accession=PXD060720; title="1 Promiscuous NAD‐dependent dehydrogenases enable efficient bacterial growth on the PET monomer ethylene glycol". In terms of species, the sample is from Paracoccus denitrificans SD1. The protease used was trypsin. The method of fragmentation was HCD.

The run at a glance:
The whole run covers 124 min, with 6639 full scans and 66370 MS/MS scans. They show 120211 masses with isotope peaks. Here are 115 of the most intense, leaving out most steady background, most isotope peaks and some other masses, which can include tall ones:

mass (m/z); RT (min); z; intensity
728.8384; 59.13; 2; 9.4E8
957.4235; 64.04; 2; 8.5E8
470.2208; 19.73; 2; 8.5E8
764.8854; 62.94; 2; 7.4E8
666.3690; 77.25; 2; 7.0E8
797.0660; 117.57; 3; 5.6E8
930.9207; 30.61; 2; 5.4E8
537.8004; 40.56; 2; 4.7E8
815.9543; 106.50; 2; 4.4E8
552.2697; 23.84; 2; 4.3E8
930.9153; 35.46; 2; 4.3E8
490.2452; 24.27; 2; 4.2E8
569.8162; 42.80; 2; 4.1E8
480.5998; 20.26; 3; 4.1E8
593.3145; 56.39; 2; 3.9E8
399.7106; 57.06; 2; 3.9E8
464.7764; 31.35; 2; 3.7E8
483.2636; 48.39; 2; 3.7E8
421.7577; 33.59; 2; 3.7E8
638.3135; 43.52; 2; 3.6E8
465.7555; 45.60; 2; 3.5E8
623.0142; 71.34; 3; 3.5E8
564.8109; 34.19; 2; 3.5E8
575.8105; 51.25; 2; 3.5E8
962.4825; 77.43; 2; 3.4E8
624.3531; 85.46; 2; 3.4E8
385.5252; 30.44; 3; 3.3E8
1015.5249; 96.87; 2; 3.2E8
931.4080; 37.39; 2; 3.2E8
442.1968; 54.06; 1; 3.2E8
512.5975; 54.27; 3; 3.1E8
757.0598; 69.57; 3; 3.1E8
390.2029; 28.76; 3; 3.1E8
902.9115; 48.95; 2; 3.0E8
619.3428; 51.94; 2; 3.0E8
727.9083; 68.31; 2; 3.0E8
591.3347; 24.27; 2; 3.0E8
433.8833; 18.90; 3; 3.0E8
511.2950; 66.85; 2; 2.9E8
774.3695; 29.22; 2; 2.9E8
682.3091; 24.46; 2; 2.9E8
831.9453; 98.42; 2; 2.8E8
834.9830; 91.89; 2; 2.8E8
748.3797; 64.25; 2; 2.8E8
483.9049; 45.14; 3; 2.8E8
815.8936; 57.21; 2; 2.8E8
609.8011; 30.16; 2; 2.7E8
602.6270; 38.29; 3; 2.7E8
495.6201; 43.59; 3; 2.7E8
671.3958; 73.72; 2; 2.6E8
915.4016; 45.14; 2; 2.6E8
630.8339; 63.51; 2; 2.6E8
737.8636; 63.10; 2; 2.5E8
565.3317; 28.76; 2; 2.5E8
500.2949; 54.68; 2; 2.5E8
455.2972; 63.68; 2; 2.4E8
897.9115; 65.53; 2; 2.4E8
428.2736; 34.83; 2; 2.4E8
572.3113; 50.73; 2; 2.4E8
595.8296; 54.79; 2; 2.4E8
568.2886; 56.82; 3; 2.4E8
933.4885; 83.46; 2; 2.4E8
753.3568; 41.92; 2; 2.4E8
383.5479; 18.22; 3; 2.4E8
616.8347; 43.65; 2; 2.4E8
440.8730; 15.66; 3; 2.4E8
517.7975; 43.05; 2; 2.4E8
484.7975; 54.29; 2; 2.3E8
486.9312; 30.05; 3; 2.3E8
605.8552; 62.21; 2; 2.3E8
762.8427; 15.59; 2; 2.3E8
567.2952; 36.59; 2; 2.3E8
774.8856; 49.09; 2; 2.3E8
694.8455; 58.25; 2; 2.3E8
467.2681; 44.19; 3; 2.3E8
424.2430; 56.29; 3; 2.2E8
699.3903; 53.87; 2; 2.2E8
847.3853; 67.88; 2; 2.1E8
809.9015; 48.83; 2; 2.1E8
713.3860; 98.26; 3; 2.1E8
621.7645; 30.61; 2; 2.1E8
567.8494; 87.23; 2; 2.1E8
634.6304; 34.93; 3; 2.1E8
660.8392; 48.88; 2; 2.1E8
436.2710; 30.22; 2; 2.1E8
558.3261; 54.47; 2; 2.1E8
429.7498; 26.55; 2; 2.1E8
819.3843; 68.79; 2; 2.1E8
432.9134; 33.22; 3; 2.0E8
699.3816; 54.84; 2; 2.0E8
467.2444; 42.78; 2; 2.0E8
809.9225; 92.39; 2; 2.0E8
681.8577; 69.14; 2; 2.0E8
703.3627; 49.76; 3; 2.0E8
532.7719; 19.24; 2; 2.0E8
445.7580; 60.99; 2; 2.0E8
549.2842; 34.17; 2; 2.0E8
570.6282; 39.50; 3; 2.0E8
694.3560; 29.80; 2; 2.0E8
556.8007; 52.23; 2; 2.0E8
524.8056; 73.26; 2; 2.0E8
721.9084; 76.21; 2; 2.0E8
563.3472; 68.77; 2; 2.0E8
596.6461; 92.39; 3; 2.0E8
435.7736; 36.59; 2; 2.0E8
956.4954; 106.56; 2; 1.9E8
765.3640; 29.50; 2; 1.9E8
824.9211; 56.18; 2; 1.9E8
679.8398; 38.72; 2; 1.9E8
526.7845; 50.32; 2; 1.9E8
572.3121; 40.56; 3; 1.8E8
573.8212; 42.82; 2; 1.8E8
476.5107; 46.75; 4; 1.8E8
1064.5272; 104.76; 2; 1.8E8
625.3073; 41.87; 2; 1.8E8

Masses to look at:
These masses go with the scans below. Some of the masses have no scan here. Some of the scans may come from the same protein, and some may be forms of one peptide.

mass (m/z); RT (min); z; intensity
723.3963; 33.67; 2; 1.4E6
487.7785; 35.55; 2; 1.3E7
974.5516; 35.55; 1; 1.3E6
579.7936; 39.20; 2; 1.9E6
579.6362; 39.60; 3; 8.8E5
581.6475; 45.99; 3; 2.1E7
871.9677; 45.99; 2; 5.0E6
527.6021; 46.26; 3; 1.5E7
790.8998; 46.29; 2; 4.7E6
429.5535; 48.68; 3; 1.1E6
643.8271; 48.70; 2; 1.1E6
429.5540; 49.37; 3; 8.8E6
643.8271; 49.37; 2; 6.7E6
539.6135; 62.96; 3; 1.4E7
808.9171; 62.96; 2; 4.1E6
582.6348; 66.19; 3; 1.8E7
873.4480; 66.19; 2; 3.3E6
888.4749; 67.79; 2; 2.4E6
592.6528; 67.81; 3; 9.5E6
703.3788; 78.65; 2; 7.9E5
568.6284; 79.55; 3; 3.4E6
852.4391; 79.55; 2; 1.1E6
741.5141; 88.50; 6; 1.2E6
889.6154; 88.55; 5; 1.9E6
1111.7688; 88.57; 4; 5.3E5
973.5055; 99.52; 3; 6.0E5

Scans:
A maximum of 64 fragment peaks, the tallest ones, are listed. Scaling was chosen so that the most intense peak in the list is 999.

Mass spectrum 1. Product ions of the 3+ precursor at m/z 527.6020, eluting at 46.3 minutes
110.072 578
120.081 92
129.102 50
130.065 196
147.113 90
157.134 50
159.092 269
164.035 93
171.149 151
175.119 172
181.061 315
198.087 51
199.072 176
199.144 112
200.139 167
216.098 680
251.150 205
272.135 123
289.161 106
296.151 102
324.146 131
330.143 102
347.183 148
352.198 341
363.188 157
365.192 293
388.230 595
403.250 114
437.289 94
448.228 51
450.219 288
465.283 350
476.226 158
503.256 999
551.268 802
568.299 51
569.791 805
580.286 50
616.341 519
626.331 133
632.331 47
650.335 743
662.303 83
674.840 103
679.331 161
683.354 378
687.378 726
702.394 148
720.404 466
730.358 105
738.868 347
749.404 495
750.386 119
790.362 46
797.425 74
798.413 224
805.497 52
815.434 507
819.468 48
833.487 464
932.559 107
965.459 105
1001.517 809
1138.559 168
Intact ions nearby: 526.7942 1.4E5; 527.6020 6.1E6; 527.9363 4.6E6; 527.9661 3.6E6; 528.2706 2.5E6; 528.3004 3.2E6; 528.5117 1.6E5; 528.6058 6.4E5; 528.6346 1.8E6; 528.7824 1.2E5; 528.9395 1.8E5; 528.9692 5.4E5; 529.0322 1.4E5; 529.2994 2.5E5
Best match: SQNIHWQALDVNR - 99%
Peak labels:
y1+	175.119
y2+	289.161
y3+	388.230
y4+	503.256
y5+	616.341
y6+	687.378
y7+	815.434
y8+	1001.517
y9++	569.791
y10++	626.331
y11++	683.354
b2+	216.098
b3+	330.143
b5+	580.286
b8+	965.459
y2-NH3+	272.135
y7-H2O+	797.425
y7-NH3+	798.413
y11-NH3++	674.840
y12-NH3++	738.868
b2-H2O+	198.087
b2-NH3+	199.072
int IH	251.150
int HW-CO	296.151
int HW	324.146
int NIH	365.192
imm H	110.072
imm W	159.092
Another precursor seems to contribute: ITHLPTGIVVTSSEK, 3+, precursor 527.97. Ions: y1+ 147.113, b3+ 352.198, y3+ 363.188, y4+ 450.219, b4+ 465.283, y5+ 551.268, y6+ 650.335, b7+ 720.404, y7+ 749.404, b8+ 833.487, b9+ 932.559

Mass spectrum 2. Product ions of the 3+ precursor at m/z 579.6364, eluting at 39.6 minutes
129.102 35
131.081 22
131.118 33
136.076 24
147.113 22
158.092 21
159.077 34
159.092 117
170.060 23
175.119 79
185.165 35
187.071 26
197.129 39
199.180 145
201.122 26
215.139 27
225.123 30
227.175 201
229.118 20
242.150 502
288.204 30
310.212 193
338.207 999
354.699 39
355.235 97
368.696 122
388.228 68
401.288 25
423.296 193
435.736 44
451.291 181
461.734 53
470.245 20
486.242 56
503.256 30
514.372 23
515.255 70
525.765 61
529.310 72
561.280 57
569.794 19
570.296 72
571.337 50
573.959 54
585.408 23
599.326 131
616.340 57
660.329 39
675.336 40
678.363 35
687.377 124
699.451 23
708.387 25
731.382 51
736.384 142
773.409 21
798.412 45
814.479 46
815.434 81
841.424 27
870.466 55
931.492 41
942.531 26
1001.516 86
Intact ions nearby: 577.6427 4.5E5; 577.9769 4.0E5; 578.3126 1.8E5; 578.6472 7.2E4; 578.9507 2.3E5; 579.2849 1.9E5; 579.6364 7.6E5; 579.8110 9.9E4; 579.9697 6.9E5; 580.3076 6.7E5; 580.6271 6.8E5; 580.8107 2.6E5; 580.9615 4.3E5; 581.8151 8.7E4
Relative to scan 1, this peptide measures about 156.10 Da heavier. Shared peaks include that scan's y1+, y3+, y4+, y5+, y6+, y7+, y8+ and y9++. Shifted by that mass: scan 1's b3+ to 486.242 (b4+ here), b5+ to 736.384 (b6+ here).
Best match: RSQNIHWQALDVNR - 99%
Peak labels:
y1+	175.119
y3+	388.228
y4+	503.256
y5+	616.340
y6+	687.377
y7+	815.434
y8+	1001.516
y9++	569.794
b4+	486.242
b5+	599.326
b6+	736.384
b6++	368.696
b7++	461.734
b8++	525.765
b9++	561.280
b11++	675.336
y1-NH3+	158.092
y7-NH3+	798.412
a6+	708.387
parent-NH3+++	573.959
imm W	159.092

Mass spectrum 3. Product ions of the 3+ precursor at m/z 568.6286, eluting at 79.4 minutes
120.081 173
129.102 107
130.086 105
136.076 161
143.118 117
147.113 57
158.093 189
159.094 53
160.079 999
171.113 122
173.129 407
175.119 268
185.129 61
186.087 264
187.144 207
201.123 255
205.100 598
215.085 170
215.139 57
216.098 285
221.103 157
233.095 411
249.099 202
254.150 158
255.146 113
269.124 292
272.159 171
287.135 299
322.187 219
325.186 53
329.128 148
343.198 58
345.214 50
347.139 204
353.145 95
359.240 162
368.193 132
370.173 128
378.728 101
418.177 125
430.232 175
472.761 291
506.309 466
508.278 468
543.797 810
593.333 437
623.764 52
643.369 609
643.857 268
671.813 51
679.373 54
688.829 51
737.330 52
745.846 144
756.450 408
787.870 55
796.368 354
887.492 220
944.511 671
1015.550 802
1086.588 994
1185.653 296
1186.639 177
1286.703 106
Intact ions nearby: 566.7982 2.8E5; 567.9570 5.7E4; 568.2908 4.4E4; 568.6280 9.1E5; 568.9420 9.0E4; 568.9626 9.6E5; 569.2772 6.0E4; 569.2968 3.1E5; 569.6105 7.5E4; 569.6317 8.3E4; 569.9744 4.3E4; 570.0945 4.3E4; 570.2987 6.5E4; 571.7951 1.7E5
Best match: MTNATVAAGMIHFALR - 99%
Peak labels:
y1+	175.119
y3+	359.240
y4+	506.309
y5+	643.369
y5++	322.187
y6+	756.450
y6++	378.728
y7+	887.492
y8+	944.511
y8++	472.761
y9+	1015.550
y9++	508.278
y10+	1086.588
y10++	543.797
y11+	1185.653
y11++	593.333
y12+	1286.703
y12++	643.857
y13++	679.373
b2+	233.095
b3+	347.139
b4+	418.177
y1-NH3+	158.093
b2-H2O+	215.085
b3-H2O+	329.128
a2+	205.100
int VA-CO	143.118
int VA	171.113
int TV-CO	173.129
int AL	185.129
int NA	186.087
int TV	201.123
int TN	216.098
int ATV-H2O	254.150
int TNA-H2O	269.124
int ATV	272.159
int TNA	287.135
int ATVA	343.198
imm F	120.081
y1-NH3+ M+1	159.094

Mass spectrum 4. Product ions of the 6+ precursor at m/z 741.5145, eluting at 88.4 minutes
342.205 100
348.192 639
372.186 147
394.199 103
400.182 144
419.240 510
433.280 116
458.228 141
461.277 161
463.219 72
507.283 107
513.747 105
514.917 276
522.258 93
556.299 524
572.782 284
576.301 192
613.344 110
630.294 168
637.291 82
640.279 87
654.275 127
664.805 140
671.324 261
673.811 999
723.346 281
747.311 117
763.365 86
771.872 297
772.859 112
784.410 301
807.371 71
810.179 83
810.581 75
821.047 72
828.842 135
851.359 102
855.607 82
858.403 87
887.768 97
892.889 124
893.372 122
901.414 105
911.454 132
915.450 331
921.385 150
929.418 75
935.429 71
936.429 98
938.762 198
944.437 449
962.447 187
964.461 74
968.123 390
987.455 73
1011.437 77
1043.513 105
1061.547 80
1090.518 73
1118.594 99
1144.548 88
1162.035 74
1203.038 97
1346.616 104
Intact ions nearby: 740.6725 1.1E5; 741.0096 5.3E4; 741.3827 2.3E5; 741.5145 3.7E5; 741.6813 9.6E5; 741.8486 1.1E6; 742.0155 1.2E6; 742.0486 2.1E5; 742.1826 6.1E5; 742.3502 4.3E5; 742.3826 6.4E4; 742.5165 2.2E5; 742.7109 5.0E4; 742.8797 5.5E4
Best match: GDNIVSHSDNMHWYQGPTLLGHLEEAPVSDTQMLDHPFR - 99%
Peak labels:
y3+	419.240
y4+	556.299
y5+	671.324
y6+	784.410
y7+	915.450
y7++	458.228
y8+	1043.513
y8++	522.258
y9+	1144.548
y9++	572.782
y10++	630.294
y11+	1346.616
y11++	673.811
y13++	771.872
y13+++	514.917
y16++	936.429
b4+	400.182
b7+	723.346
b12++	654.275
b13++	747.311
b14++	828.842
b16++	921.385
b21++	1162.035
b23+++	858.403
b24+++	901.414
b25+++	944.437
y8-NH3++	513.747
y11-H2O++	664.805
y13-NH3++	763.365
b18-H2O++	1011.437
a4+	372.186

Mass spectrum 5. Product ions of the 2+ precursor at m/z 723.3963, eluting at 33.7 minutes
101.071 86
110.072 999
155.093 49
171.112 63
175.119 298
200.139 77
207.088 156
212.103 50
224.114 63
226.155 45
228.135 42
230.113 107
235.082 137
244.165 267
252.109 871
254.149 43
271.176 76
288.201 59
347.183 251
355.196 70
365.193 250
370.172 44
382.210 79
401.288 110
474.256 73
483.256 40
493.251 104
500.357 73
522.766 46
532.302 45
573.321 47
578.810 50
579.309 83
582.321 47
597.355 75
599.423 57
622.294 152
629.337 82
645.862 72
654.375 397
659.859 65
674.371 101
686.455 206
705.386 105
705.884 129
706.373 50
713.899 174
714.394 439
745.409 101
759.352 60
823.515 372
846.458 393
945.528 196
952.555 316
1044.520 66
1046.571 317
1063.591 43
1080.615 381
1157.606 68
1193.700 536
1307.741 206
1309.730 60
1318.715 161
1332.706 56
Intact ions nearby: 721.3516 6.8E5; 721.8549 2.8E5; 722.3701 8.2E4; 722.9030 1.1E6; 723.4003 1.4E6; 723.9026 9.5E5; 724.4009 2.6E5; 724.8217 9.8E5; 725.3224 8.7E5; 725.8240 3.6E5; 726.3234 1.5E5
Best match: IGTQTVTATVTEPK - 99%
Peak labels:
y2+	244.165
y4+	474.256
y5+	573.321
y6+	674.371
y7+	745.409
y8+	846.458
y9+	945.528
y10+	1046.571
y13+	1332.706
b2+	171.112
y2-H2O+	226.155
y3-H2O+	355.196
y11-NH3+	1157.606
y11-H2O++	578.810
y11-NH3++	579.309
y12-H2O++	629.337
b3-H2O+	254.149
b4-H2O+	382.210
b5-H2O+	483.256
b6-H2O+	582.321
parent-H2O++	714.394
imm Q	101.071
Another precursor seems to contribute: HNLQEHSVVLIR, 2+, precursor 722.90. Ions: y1+ 175.119, b2+ 252.109, y2+ 288.201, b3+ 365.193, y3+ 401.288, b4+ 493.251, y4+ 500.357, y5+ 599.423, b5+ 622.294, y6+ 686.455, b6+ 759.352, y7+ 823.515, y8+ 952.555, b9+ 1044.520, y9+ 1080.615, y10+ 1193.700, y11+ 1307.741

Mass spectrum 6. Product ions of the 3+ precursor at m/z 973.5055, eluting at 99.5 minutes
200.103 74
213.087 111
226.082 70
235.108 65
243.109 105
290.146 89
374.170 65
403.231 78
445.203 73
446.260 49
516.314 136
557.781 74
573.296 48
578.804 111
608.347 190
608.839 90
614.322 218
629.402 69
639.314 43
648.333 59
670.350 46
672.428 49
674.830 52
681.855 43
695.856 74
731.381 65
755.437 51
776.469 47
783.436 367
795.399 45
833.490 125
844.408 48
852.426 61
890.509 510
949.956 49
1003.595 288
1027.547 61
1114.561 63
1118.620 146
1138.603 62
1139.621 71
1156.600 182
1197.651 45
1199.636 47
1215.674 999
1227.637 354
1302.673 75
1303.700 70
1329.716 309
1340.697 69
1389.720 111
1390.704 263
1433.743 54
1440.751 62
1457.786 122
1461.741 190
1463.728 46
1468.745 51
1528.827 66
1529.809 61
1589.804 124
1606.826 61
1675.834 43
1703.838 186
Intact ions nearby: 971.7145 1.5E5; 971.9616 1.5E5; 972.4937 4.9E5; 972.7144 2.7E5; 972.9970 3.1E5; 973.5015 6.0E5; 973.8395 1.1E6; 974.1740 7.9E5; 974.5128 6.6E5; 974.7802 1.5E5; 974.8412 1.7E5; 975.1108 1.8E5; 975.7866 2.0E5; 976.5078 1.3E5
Best match: ISTDRPIPFEAYAQNPDLGGFILIDR - 99%
Peak labels:
y2+	290.146
y3+	403.231
y4+	516.314
y5+	629.402
y6+	776.469
y7+	833.490
y8+	890.509
y9+	1003.595
y10+	1118.620
y11+	1215.674
y11++	608.347
y12+	1329.716
y13+	1457.786
y14+	1528.827
b5+	573.296
b6+	670.350
b7+	783.436
b9+	1027.547
b10+	1156.600
b10++	578.804
b11+	1227.637
b11++	614.322
b12+	1390.704
b12++	695.856
b13+	1461.741
b13++	731.381
b14+	1589.804
b14++	795.399
b15+	1703.838
b15++	852.426
y11-H2O+	1197.651
y13-NH3+	1440.751
b10-H2O+	1138.603
b17-NH3++	949.956
a7+	755.437
a11+	1199.636
a13+	1433.743
int AQ	200.103
int PD	213.087
int AY	235.108
int QN	243.109
int PFE	374.170

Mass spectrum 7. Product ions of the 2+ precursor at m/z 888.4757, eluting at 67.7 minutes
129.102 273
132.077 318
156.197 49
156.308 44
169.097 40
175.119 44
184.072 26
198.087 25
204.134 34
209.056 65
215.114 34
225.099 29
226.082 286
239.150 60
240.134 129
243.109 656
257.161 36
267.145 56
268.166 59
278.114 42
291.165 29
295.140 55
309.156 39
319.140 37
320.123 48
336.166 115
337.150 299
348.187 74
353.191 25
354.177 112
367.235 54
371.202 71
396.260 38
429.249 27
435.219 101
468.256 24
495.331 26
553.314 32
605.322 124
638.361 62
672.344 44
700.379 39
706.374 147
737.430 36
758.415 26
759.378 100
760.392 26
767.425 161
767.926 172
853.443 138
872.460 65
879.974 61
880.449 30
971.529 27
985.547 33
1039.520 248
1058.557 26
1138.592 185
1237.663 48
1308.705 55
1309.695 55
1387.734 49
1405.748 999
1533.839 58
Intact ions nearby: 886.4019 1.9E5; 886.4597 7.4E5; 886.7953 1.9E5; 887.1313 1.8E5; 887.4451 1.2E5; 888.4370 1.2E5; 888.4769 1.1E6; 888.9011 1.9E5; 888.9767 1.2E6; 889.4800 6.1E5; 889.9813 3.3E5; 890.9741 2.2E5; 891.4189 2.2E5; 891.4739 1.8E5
Best match: NQKPAVVWFTGLSGSGK - 99%
Peak labels:
y2+	204.134
y3+	291.165
y4+	348.187
y5+	435.219
y7+	605.322
y8+	706.374
y9+	853.443
y10+	1039.520
y11+	1138.592
y12+	1237.663
y13+	1308.705
y14+	1405.748
y15+	1533.839
y15++	767.425
b2+	243.109
b3+	371.202
b4+	468.256
b6+	638.361
b7+	737.430
y1-H2O+	129.102
y14-H2O+	1387.734
y15-H2O++	758.415
b2-H2O+	225.099
b2-NH3+	226.082
b3-H2O+	353.191
b3-NH3+	354.177
a2+	215.114
int PA	169.097
int QK	257.161
int PAV	268.166
int PAVV	367.235
int KPAV	396.260
int PAVVW	553.314
int PAVVWF	700.379
y15++ M+1	767.926

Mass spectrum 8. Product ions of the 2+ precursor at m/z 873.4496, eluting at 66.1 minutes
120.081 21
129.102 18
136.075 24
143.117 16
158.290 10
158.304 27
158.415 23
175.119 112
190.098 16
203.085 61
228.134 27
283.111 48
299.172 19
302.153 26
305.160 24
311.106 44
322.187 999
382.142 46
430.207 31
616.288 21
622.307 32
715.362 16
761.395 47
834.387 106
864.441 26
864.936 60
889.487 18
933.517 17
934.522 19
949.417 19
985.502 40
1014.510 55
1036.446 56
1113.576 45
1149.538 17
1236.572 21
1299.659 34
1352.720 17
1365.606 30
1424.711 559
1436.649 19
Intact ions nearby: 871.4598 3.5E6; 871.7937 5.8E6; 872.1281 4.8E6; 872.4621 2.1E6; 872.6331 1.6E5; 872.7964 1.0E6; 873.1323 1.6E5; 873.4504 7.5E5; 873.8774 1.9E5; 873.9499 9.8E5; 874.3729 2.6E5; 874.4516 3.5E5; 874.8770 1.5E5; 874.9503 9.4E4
Best match: MAVQWVNRPNLDFR - 99%
Peak labels:
y1+	175.119
y2+	322.187
y6+	761.395
b2+	203.085
b3+	302.153
b4+	430.207
b5+	616.288
b6+	715.362
b8+	985.502
b12+	1424.711
y2-NH3+	305.160
y8-NH3+	1014.510
y9-NH3+	1113.576
y10-NH3+	1299.659
parent-H2O++	864.441
parent-NH3++	864.936
int VQ	228.134
int AVQ	299.172
imm F	120.081

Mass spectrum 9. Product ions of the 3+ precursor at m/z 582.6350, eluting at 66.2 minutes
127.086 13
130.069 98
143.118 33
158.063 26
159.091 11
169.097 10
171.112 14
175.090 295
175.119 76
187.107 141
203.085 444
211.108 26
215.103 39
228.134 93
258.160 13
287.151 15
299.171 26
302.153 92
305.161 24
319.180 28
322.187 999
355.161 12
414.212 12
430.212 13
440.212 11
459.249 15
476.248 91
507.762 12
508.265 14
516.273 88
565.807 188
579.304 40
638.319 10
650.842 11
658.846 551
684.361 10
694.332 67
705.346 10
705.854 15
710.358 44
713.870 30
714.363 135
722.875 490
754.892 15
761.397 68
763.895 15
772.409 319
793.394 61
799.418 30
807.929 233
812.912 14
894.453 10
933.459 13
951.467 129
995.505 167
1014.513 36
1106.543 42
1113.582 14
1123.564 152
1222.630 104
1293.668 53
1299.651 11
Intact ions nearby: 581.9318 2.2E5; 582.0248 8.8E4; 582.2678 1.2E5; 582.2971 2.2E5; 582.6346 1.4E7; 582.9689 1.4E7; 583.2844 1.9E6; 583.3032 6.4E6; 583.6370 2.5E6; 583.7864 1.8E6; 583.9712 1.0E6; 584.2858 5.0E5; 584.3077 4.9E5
Same neutral mass as scan 8, in a different charge state and at about the same time. The peaks in common include that scan's b2+, b3+, b4+, y1+, y2+ and y6+.
Best match: MAVQWVNRPNLDFR - 99%
Peak labels:
y1+	175.119
y2+	322.187
y6+	761.397
y7++	459.249
y8++	516.273
y9++	565.807
y10++	658.846
y11++	722.875
y12++	772.409
y13++	807.929
b2+	203.085
b3+	302.153
b4+	430.212
y2-NH3+	305.161
y8-NH3+	1014.513
y8-NH3++	507.762
y9-NH3+	1113.582
y10-NH3+	1299.651
y11-H2O++	713.870
y11-NH3++	714.363
y12-NH3++	763.895
y13-NH3++	799.418
a2+	175.090
int AV-CO	143.118
int AV	171.112
int VQ	228.134
int AVQ	299.171
int VQW	414.212
int PNLD	440.212
imm W	159.091
Another precursor seems to contribute: DVGTVDAFWR, 2+, precursor 583.29. Ions: b2+ 215.103, y3+ 508.265, y4+ 579.304, y5+ 694.332, y6+ 793.394, y8+ 951.467

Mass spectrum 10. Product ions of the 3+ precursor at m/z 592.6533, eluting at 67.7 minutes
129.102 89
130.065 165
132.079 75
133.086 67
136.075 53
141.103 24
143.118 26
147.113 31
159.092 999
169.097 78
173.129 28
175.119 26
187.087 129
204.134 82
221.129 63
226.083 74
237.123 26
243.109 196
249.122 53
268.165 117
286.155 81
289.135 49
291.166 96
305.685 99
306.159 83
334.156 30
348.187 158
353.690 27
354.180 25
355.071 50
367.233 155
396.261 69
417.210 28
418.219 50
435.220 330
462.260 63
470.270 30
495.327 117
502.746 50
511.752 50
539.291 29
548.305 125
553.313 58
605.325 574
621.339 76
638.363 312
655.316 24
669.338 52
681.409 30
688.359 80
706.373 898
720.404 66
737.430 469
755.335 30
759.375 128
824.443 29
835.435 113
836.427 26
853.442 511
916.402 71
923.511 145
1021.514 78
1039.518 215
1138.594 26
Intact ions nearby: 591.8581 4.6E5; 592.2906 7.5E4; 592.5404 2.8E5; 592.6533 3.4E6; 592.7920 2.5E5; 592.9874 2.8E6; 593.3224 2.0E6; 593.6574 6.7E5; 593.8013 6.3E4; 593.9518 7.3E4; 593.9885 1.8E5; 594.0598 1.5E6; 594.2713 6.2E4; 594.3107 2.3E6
Same neutral mass as scan 7, at another charge and at about the same time. Shared peaks include that scan's y3+, y4+, y5+, y7+, y8+, y9+, y10+ and y11+.
Best match: NQKPAVVWFTGLSGSGK - 99%
Peak labels:
y1+	147.113
y2+	204.134
y3+	291.166
y4+	348.187
y5+	435.220
y6+	548.305
y7+	605.325
y8+	706.373
y8++	353.690
y9+	853.442
y10+	1039.518
y11+	1138.594
b2+	243.109
b5+	539.291
b6+	638.363
b7+	737.430
b8+	923.511
b8++	462.260
y1-H2O+	129.102
y5-H2O+	417.210
y8-H2O+	688.359
y9-H2O+	835.435
y9-H2O++	418.219
y10-H2O+	1021.514
y10-NH3++	511.752
b2-NH3+	226.083
b3-NH3+	354.180
b6-NH3+	621.339
b7-NH3+	720.404
int PA-CO	141.103
int PA	169.097
int FT-CO	221.129
int FT	249.122
int PAV	268.165
int VW	286.155
int WF-CO	306.159
int WF	334.156
int PAVV	367.233
int KPAV	396.261
int PAVVW	553.313
imm W	159.092

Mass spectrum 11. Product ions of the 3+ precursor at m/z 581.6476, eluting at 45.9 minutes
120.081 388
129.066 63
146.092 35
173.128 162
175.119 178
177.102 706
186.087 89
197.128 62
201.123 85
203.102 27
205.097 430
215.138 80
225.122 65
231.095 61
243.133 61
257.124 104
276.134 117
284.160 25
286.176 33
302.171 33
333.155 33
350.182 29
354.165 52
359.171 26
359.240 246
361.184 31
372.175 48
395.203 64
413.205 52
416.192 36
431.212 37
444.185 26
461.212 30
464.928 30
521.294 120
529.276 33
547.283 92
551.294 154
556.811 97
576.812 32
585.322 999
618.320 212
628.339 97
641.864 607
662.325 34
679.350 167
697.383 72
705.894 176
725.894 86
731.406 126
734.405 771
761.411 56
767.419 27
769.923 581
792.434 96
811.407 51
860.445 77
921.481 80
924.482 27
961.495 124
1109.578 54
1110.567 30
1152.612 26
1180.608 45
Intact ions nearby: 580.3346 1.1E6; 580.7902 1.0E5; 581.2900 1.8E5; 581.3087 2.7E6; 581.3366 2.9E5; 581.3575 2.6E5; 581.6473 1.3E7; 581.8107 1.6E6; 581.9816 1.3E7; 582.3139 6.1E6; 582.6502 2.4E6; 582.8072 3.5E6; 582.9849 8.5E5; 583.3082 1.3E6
Best match: GFAGQIGAGTVRPGDAIR - 99%
Peak labels:
y1+	175.119
y3+	359.240
y6+	628.339
y10++	521.294
y11++	556.811
y12++	585.322
y13++	641.864
y14++	705.894
y15++	734.405
y16++	769.923
b2+	205.097
b3+	276.134
b4+	333.155
b5+	461.212
y7-NH3+	767.419
y12-NH3+	1152.612
y12-NH3++	576.812
y14-NH3++	697.383
y15-NH3++	725.894
y16-NH3++	761.411
b5-NH3+	444.185
a2+	177.102
int AG	129.066
int TV-CO	173.128
int GQ	186.087
int TV	201.123
int AGQ	257.124
imm F	120.081
Another precursor seems to contribute: ELEIQGVGYR, 2+, precursor 582.31. Ions: b2+ 243.133, b3+ 372.175, y3+ 395.203, y5+ 551.294, y6+ 679.350, y7+ 792.434, y8+ 921.481

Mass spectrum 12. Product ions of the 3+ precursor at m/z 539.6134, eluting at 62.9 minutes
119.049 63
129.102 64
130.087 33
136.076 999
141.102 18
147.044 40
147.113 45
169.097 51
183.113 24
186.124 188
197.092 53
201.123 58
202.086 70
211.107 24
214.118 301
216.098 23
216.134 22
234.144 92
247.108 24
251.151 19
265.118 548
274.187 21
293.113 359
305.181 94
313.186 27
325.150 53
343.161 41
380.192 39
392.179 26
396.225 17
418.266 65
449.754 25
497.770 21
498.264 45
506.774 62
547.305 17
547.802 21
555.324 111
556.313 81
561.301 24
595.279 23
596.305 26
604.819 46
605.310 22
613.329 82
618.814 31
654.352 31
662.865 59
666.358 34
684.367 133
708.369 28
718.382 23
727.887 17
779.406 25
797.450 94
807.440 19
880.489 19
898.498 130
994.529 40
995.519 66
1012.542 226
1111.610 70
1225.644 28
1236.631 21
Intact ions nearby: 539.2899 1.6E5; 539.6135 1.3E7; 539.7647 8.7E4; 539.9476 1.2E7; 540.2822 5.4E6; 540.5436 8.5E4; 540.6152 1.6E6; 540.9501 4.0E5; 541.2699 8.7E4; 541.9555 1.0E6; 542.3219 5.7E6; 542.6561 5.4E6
Best match: YEVNVNTLEHLASK - 99%
Peak labels:
y1+	147.113
y2+	234.144
y3+	305.181
y4+	418.266
y5+	555.324
y6+	684.367
y7+	797.450
y8+	898.498
y8++	449.754
y9+	1012.542
y9++	506.774
y10+	1111.610
y10++	556.313
y11+	1225.644
y11++	613.329
y12++	662.865
b2+	293.113
b3+	392.179
y1-H2O+	129.102
y1-NH3+	130.087
y2-H2O+	216.134
y4-NH3++	201.123
y6-H2O+	666.358
y8-H2O+	880.489
y9-H2O+	994.529
y9-NH3+	995.519
y9-H2O++	497.770
y9-NH3++	498.264
y10-H2O++	547.305
y11-NH3++	604.819
y12-NH3++	654.352
y13-H2O++	718.382
a2+	265.118
int VN-CO	186.124
int VN	214.118
int NT	216.098
int HL	251.151
int VNV	313.186
int EVN-H2O	325.150
int EVN	343.161
int LEH	380.192
imm Y	136.076

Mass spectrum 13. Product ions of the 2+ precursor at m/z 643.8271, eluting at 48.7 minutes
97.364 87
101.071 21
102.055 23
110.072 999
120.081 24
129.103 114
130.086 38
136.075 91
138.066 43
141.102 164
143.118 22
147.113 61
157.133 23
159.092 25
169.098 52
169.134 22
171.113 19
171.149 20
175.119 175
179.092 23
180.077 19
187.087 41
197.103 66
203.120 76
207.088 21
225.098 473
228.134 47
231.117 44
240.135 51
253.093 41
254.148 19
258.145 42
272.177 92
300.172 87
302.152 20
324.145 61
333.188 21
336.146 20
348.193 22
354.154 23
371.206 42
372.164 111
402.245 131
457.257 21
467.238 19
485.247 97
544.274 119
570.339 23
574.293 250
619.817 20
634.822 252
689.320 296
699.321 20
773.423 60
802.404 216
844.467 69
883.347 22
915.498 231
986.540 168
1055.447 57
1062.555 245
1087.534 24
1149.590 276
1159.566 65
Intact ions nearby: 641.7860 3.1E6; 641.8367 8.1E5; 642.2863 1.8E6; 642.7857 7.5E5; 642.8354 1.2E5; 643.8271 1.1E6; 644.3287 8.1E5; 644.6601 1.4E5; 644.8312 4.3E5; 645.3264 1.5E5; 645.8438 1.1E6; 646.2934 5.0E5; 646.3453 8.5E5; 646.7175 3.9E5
Best match: HSFLLDGDNIR - 99%
Peak labels:
y1+	175.119
y3+	402.245
y5+	574.293
y6+	689.320
y7+	802.404
y9+	1062.555
y10+	1149.590
b2+	225.098
b3+	372.164
b4+	485.247
b2-H2O+	207.088
b3-H2O+	354.154
b4-H2O+	467.238
a2+	197.103
a4+	457.257
parent-H2O++	634.822
int NI	228.134
int SFL	348.193
imm H	110.072
imm F	120.081

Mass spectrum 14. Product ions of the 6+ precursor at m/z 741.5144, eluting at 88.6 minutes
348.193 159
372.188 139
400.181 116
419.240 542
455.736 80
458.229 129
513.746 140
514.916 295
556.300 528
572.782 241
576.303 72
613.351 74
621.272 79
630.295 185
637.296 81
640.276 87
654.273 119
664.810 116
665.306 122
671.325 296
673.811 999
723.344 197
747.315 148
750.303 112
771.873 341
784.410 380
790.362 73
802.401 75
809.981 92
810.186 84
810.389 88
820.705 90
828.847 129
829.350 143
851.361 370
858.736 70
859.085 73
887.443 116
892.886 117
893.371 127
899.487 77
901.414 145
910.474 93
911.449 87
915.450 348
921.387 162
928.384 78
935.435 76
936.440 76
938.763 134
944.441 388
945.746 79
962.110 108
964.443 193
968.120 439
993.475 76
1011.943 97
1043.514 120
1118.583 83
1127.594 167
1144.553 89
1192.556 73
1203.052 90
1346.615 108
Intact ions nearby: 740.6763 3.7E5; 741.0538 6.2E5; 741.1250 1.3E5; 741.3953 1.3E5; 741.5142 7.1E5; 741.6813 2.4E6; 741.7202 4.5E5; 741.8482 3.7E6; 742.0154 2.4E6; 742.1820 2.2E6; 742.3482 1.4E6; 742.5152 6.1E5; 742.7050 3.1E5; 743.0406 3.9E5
Same precursor as scan 4 and at about the same time. The peaks in common include that scan's y9+, y9++, y10++, y11+, y11++, y13++, y13+++ and y16++.
Best match: GDNIVSHSDNMHWYQGPTLLGHLEEAPVSDTQMLDHPFR - 99%
Peak labels:
y3+	419.240
y4+	556.300
y5+	671.325
y6+	784.410
y7+	915.450
y7++	458.229
y8+	1043.514
y9+	1144.553
y9++	572.782
y10++	630.295
y11+	1346.615
y11++	673.811
y13++	771.873
y13+++	514.916
y16++	936.440
y21+++	802.401
y24+++	887.443
b4+	400.181
b7+	723.344
b12++	654.273
b13++	747.315
b14++	828.847
b16++	921.387
b22+++	820.705
b24+++	901.414
b25+++	944.441
b26+++	968.120
y8-NH3++	513.746
y11-H2O++	664.810
a4+	372.188
y11-H2O++ M+1	665.306
b14++ M+1	829.350

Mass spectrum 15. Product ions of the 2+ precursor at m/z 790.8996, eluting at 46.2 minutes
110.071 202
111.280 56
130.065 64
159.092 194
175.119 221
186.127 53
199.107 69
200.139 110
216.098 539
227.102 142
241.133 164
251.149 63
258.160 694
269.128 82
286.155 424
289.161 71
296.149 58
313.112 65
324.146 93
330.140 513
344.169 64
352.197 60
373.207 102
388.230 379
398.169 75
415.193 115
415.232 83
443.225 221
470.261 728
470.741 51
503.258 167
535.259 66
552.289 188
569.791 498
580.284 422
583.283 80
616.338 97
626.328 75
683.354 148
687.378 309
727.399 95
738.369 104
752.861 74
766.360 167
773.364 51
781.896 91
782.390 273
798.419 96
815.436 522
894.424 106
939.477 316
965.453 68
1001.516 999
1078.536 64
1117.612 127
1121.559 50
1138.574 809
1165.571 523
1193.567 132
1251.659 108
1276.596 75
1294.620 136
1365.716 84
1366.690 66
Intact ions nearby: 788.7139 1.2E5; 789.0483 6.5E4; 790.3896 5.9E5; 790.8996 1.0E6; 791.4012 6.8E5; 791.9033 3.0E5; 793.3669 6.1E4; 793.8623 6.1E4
Same neutral mass as scan 1, at another charge and at about the same time. Recurring here: scan 1's y4+, y5+, y6+, y7+, y8+, y9++, y10++ and y11++.
Best match: SQNIHWQALDVNR - 99%
Peak labels:
y1+	175.119
y2+	289.161
y3+	388.230
y4+	503.258
y5+	616.338
y6+	687.378
y7+	815.436
y8+	1001.516
y9+	1138.574
y9++	569.791
y10+	1251.659
y10++	626.328
y11++	683.354
b2+	216.098
b3+	330.140
b4+	443.225
b5+	580.284
b6+	766.360
b7+	894.424
b8+	965.453
b9+	1078.536
b10+	1193.567
b3-NH3+	313.112
a4+	415.232
a5+	552.289
a6+	738.369
parent-H2O++	781.896
parent-NH3++	782.390
int IH	251.149
int HW-CO	296.149
int HW	324.146
imm H	110.071
imm W	159.092
Another precursor seems to contribute: WVEPEPDGSLPPEK, 2+, precursor 790.38. Ions: b2+ 286.155, y3+ 373.207, y4+ 470.261, y7+ 727.399, y9+ 939.477, y11+ 1165.571, y12+ 1294.620

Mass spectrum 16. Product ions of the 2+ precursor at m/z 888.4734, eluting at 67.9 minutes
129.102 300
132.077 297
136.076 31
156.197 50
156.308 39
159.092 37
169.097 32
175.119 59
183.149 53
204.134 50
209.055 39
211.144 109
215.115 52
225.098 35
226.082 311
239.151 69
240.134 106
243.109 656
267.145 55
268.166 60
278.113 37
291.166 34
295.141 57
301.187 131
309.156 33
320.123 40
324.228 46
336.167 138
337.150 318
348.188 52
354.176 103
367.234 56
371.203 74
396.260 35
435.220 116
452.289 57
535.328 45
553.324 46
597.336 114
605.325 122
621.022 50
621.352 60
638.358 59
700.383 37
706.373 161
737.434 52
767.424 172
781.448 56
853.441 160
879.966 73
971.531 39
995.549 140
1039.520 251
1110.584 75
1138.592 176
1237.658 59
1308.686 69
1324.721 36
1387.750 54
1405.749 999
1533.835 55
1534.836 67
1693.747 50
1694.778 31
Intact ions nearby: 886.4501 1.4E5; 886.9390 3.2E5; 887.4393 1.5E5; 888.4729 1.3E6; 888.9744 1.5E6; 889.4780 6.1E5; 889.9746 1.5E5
The same precursor as scan 7 and at about the same time. Shared peaks include that scan's y9+, y10+, y11+, y12+, y13+, y14+, y15+ and y15++.
Best match: NQKPAVVWFTGLSGSGK - 99%
Peak labels:
y2+	204.134
y3+	291.166
y4+	348.188
y5+	435.220
y7+	605.325
y8+	706.373
y9+	853.441
y10+	1039.520
y11+	1138.592
y12+	1237.658
y13+	1308.686
y14+	1405.749
y15+	1533.835
y15++	767.424
b2+	243.109
b3+	371.203
b6+	638.358
b7+	737.434
y1-H2O+	129.102
b2-H2O+	225.098
b2-NH3+	226.082
b3-NH3+	354.176
a2+	215.115
parent-NH3++	879.966
int PA	169.097
int PAV	268.166
int PAVV	367.234
int KPAV	396.260
int PAVVWF	700.383
imm W	159.092
y15+ M+1	1534.836

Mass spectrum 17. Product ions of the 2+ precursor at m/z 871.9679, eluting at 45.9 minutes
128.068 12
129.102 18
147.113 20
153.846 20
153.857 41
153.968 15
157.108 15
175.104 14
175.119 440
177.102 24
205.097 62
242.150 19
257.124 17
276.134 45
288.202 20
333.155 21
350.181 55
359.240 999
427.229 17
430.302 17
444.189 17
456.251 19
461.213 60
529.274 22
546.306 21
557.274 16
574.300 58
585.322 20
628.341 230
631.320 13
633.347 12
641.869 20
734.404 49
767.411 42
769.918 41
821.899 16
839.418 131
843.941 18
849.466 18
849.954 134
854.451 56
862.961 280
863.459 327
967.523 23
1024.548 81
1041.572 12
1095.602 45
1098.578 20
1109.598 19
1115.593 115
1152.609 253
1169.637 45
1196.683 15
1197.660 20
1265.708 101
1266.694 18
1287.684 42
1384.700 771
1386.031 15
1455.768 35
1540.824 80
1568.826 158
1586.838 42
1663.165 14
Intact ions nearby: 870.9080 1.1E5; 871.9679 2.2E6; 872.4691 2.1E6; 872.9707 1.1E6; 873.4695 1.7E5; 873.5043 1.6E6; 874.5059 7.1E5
Same neutral mass as scan 11, at another charge and at about the same time. Shared peaks include scan 11's b5+, y1+, y3+, y6+, y12++, y13++, y15++ and y16++.
Best match: GFAGQIGAGTVRPGDAIR - 99%
Peak labels:
y1+	175.119
y2+	288.202
y3+	359.240
y6+	628.341
y10+	1041.572
y12+	1169.637
y12++	585.322
y13++	641.869
y15++	734.404
y16++	769.918
b2+	205.097
b3+	276.134
b4+	333.155
b5+	461.213
b6+	574.300
b7+	631.320
b12+	1115.593
b15+	1384.700
b17+	1568.826
y1-H2O+	157.108
y4-H2O+	456.251
y7-NH3+	767.411
y9-NH3+	967.523
y10-NH3+	1024.548
y12-NH3+	1152.609
y13-NH3++	633.347
b5-NH3+	444.189
b6-NH3+	557.274
b12-NH3+	1098.578
a2+	177.102
a6+	546.306
a17+	1540.824
parent-H2O++	862.961
parent-NH3++	863.459
int QI	242.150
int AGQ	257.124

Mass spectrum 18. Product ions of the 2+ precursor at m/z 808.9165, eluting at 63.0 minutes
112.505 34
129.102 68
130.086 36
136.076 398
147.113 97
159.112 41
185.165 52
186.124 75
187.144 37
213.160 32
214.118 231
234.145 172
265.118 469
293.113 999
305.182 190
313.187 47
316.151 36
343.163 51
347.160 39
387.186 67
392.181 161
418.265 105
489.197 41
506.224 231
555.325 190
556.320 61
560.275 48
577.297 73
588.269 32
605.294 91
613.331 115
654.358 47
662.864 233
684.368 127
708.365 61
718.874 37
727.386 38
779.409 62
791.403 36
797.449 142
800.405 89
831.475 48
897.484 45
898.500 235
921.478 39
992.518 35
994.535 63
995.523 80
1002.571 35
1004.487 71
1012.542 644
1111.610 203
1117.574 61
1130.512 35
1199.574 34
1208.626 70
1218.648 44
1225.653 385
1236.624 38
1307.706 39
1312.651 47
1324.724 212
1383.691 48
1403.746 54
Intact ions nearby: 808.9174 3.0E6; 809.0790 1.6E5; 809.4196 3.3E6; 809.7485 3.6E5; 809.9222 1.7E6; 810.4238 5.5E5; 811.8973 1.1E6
The same neutral mass as scan 12, in a different charge state and at about the same time. Recurring here: scan 12's y6+, y7+, y8+, y9+, y10+, y11+, y11++ and y12++.
Best match: YEVNVNTLEHLASK - 99%
Peak labels:
y1+	147.113
y2+	234.145
y3+	305.182
y4+	418.265
y5+	555.325
y6+	684.368
y7+	797.449
y8+	898.500
y9+	1012.542
y10+	1111.610
y11+	1225.653
y11++	613.331
y12+	1324.724
y12++	662.864
y13++	727.386
b2+	293.113
b3+	392.181
b4+	506.224
b5+	605.294
b10+	1199.574
b11+	1312.651
b12+	1383.691
y1-H2O+	129.102
y1-NH3+	130.086
y9-H2O+	994.535
y9-NH3+	995.523
y11-NH3+	1208.626
y12-NH3+	1307.706
y13-NH3++	718.874
b4-NH3+	489.197
b5-NH3+	588.269
a2+	265.118
a5+	577.297
parent-NH3++	800.405
int VN-CO	186.124
int VN	214.118
int VNV	313.187
int EVN	343.163
imm Y	136.076

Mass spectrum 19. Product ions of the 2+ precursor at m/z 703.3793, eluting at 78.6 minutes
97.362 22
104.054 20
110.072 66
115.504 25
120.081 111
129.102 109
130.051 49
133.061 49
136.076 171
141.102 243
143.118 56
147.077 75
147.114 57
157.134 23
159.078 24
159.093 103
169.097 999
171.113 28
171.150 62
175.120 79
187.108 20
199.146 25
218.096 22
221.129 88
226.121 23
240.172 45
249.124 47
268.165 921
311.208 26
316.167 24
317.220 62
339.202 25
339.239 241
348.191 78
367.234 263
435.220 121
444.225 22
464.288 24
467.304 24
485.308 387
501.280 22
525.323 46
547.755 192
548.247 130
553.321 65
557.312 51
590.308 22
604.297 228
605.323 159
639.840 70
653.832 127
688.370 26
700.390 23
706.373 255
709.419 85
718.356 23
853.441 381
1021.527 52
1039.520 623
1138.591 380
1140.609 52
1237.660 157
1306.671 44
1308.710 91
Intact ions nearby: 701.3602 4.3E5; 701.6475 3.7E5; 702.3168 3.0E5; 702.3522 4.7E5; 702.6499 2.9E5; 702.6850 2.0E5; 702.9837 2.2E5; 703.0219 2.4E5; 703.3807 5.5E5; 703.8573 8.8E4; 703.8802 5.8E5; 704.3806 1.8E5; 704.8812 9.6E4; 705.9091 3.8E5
Compared with scan 16, the neutral mass is about 370.19 Da lighter. Shared peaks include scan 16's y5+, y7+, y8+, y9+, y10+, y11+, y12+ and y13+. Moved by the same mass: scan 16's b6+ to 268.165 (b3+ here).
Best match: PAVVWFTGLSGSGK - 99%
Peak labels:
y1+	147.114
y4+	348.191
y5+	435.220
y7+	605.323
y8+	706.373
y9+	853.441
y10+	1039.520
y11+	1138.591
y12+	1237.660
y13+	1308.710
b2+	169.097
b3+	268.165
b4+	367.234
b5+	553.321
b6+	700.390
y1-H2O+	129.102
y2-NH3+	187.108
y8-H2O+	688.370
y10-H2O+	1021.527
a2+	141.102
a3+	240.172
a4+	339.239
a5+	525.323
int AV-CO	143.118
int TG	159.078
int AV	171.113
int VV-CO	171.150
int VV	199.146
int FT-CO	221.129
int FT	249.124
imm F	120.081
imm W	159.093

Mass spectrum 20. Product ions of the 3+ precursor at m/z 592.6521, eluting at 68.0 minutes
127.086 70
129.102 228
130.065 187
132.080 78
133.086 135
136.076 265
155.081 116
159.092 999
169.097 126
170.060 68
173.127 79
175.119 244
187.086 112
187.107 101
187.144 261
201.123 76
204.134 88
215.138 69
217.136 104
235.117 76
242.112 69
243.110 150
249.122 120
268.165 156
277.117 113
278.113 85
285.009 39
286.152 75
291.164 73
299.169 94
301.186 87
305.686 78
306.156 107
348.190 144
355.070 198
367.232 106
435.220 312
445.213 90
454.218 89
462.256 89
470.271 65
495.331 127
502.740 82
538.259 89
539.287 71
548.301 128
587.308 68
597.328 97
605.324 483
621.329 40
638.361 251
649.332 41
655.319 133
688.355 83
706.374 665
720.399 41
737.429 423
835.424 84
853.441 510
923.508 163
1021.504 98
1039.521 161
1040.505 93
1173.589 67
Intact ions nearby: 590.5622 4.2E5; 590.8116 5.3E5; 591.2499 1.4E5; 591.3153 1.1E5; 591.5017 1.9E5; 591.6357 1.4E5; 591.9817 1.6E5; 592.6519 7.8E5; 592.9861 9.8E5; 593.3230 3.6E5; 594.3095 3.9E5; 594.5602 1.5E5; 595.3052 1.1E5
The same neutral mass as scan 16, at another charge and at about the same time. Shared peaks include scan 16's y2+, y3+, y4+, y5+, y7+, y8+, y9+ and y10+.
Best match: NQKPAVVWFTGLSGSGK - 99%
Peak labels:
y2+	204.134
y3+	291.164
y4+	348.190
y5+	435.220
y6+	548.301
y7+	605.324
y8+	706.374
y9+	853.441
y10+	1039.521
b2+	243.110
b5+	539.287
b6+	638.361
b7+	737.429
b8+	923.508
b8++	462.256
y1-H2O+	129.102
y2-NH3+	187.107
y7-H2O+	587.308
y8-H2O+	688.355
y9-H2O+	835.424
y10-H2O+	1021.504
b6-NH3+	621.329
b7-NH3+	720.399
int PA	169.097
int LS-CO	173.127
int LS	201.123
int FT	249.122
int PAV	268.165
int PAVV	367.232
imm W	159.092

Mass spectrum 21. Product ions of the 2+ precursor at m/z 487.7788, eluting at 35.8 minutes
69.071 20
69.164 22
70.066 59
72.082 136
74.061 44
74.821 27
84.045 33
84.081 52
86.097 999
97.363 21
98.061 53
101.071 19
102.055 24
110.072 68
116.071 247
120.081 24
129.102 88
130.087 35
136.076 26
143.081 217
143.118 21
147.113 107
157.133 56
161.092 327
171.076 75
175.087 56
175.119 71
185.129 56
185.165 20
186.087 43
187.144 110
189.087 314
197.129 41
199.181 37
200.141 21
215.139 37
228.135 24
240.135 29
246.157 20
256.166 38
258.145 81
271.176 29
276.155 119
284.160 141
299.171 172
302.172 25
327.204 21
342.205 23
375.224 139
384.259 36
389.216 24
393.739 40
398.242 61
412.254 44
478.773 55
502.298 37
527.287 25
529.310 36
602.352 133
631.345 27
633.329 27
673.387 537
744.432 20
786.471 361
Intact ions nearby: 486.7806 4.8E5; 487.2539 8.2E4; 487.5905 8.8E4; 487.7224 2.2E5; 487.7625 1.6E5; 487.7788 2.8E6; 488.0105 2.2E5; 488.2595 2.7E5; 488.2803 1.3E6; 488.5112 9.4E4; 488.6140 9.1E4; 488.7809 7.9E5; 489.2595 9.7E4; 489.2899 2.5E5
Best match: STIANIVEK - 99%
Peak labels:
y1+	147.113
y2+	276.155
y3+	375.224
y5+	602.352
y6+	673.387
y7+	786.471
y7++	393.739
b2+	189.087
b3+	302.172
y1-H2O+	129.102
y1-NH3+	130.087
y2-H2O+	258.145
b2-H2O+	171.076
b3-H2O+	284.160
a2+	161.092
parent-H2O++	478.773
int IA-CO	157.133
int IA	185.129
int AN	186.087
int TI-CO	187.144
int TI-H2O	197.129
int NI-CO	200.141
int TI	215.139
int NI	228.135
int IAN	299.171
int NIV	327.204
int IVE	342.205
int ANIV	398.242
int IANI	412.254
imm V	72.082
imm T	74.061
imm E-H2O	84.045
imm K-NH3	84.081
imm L/I	86.097
imm E	102.055

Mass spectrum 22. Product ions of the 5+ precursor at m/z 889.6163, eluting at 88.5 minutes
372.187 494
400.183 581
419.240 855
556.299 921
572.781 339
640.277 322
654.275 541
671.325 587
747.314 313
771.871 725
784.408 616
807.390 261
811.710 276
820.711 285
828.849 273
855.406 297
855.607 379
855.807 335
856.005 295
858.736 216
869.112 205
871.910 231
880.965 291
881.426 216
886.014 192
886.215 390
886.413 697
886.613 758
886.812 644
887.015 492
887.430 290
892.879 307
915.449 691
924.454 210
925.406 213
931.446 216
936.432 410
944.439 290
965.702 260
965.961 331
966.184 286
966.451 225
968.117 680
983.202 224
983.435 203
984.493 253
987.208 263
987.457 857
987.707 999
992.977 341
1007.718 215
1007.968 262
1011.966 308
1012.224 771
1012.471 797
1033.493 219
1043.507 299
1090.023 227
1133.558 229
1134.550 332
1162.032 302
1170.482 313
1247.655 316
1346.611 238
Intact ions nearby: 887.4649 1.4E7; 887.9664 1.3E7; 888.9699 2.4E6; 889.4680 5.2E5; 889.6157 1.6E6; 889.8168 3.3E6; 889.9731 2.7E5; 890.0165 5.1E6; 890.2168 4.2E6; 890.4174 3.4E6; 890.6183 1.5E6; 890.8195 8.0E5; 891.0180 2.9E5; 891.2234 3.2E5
Same neutral mass as scan 4, at another charge and at about the same time. Recurring here: scan 4's y5+, y6+, y7+, y8+, y9++, y11+, y13++ and y16++.
Best match: GDNIVSHSDNMHWYQGPTLLGHLEEAPVSDTQMLDHPFR - 99%
Peak labels:
y3+	419.240
y4+	556.299
y5+	671.325
y6+	784.408
y7+	915.449
y8+	1043.507
y9++	572.781
y11+	1346.611
y13++	771.871
y14++	807.390
y15++	871.910
y16++	936.432
y17++	992.977
y19++	1090.023
b4+	400.183
b9+	925.406
b11+	1170.482
b12++	654.275
b13++	747.314
b14++	828.849
b15++	892.879
b21++	1162.032
b22+++	820.711
b25+++	944.439
b26+++	968.117
b28+++	1033.493
a4+	372.187
parent-H2O^5	886.014
parent-NH3^5	886.215
parent-NH3^5 M+1	886.413
parent-NH3^5 M+2	886.613
parent-NH3^5 M+3	886.812

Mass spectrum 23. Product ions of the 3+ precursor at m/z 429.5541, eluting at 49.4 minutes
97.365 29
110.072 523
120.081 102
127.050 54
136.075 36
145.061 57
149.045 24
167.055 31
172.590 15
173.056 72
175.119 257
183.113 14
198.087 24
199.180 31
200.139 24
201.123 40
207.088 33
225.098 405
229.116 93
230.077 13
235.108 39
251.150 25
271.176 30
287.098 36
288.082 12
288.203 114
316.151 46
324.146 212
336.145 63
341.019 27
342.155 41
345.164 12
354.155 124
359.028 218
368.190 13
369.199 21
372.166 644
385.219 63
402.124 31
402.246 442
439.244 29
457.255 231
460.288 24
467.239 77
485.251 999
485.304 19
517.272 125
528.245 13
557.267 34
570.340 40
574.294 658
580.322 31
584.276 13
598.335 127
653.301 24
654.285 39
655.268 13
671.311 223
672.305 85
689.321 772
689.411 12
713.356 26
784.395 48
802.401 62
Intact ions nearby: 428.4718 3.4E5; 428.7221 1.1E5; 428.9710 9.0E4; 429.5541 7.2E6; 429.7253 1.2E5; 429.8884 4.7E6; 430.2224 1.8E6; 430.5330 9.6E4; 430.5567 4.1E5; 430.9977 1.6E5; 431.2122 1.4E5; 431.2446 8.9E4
Same neutral mass as scan 13, in a different charge state. Recurring here: scan 13's b2+, b3+, b4+, y1+, y3+, y5+, y6+ and y7+.
Best match: HSFLLDGDNIR - 99%
Peak labels:
y1+	175.119
y2+	288.203
y3+	402.246
y4+	517.272
y5+	574.294
y6+	689.321
y6++	345.164
y7+	802.401
b2+	225.098
b3+	372.166
b4+	485.251
b5+	598.335
b6+	713.356
y2-NH3+	271.176
y3-NH3+	385.219
y5-NH3+	557.267
y6-H2O+	671.311
y7-H2O+	784.395
b2-H2O+	207.088
b3-H2O+	354.155
b4-H2O+	467.239
b5-H2O+	580.322
a4+	457.255
a5+	570.340
int DG-CO	145.061
int DG	173.056
int LD-CO	201.123
int LD	229.116
int DN	230.077
int SF	235.108
int GDN	287.098
int DGD	288.082
int DGDN	402.124
imm H	110.072
imm F	120.081

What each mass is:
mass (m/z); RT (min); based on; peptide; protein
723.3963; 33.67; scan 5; IGTQTVTATVTEPK; cysC
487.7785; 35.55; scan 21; STIANIVEK; cysC
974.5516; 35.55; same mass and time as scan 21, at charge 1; STIANIVEK; cysC
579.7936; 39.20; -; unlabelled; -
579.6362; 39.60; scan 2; RSQNIHWQALDVNR; cysC
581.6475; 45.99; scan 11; GFAGQIGAGTVRPGDAIR; cysC
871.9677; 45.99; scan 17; GFAGQIGAGTVRPGDAIR; cysC
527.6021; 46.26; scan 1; SQNIHWQALDVNR; cysC
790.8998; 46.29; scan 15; SQNIHWQALDVNR; cysC
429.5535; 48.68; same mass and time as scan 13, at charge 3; HSFLLDGDNIR; cysC
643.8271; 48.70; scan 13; HSFLLDGDNIR; cysC
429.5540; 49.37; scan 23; HSFLLDGDNIR; cysC
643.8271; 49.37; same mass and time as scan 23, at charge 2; HSFLLDGDNIR; cysC
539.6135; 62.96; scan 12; YEVNVNTLEHLASK; cysC
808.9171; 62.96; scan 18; YEVNVNTLEHLASK; cysC
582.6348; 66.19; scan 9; MAVQWVNRPNLDFR; cysC
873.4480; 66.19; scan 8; MAVQWVNRPNLDFR; cysC
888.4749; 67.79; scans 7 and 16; NQKPAVVWFTGLSGSGK; cysC
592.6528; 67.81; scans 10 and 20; NQKPAVVWFTGLSGSGK; cysC
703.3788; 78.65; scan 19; PAVVWFTGLSGSGK; cysC
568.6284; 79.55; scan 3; MTNATVAAGMIHFALR; cysC
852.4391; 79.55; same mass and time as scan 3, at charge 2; MTNATVAAGMIHFALR; cysC
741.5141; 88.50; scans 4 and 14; GDNIVSHSDNMHWYQGPTLLGHLEEAPVSDTQMLDHPFR; cysC
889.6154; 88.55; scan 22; GDNIVSHSDNMHWYQGPTLLGHLEEAPVSDTQMLDHPFR; cysC
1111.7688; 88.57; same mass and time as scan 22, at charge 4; GDNIVSHSDNMHWYQGPTLLGHLEEAPVSDTQMLDHPFR; cysC
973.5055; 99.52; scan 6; ISTDRPIPFEAYAQNPDLGGFILIDR; cysC

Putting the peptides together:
- Scans 1, 2, 3, 4, 5, 6, 7, 8, 9, 10, 11, 12, 13, 14, 15, 16, 17, 18, 19, 20, 21, 22 and 23: 13 peptides of Multifunctional fusion protein (cysC, A1BAB6). These scans cover residues 214-284, 364-391, 403-458, 466-491 and 499-509 of its 640 residues.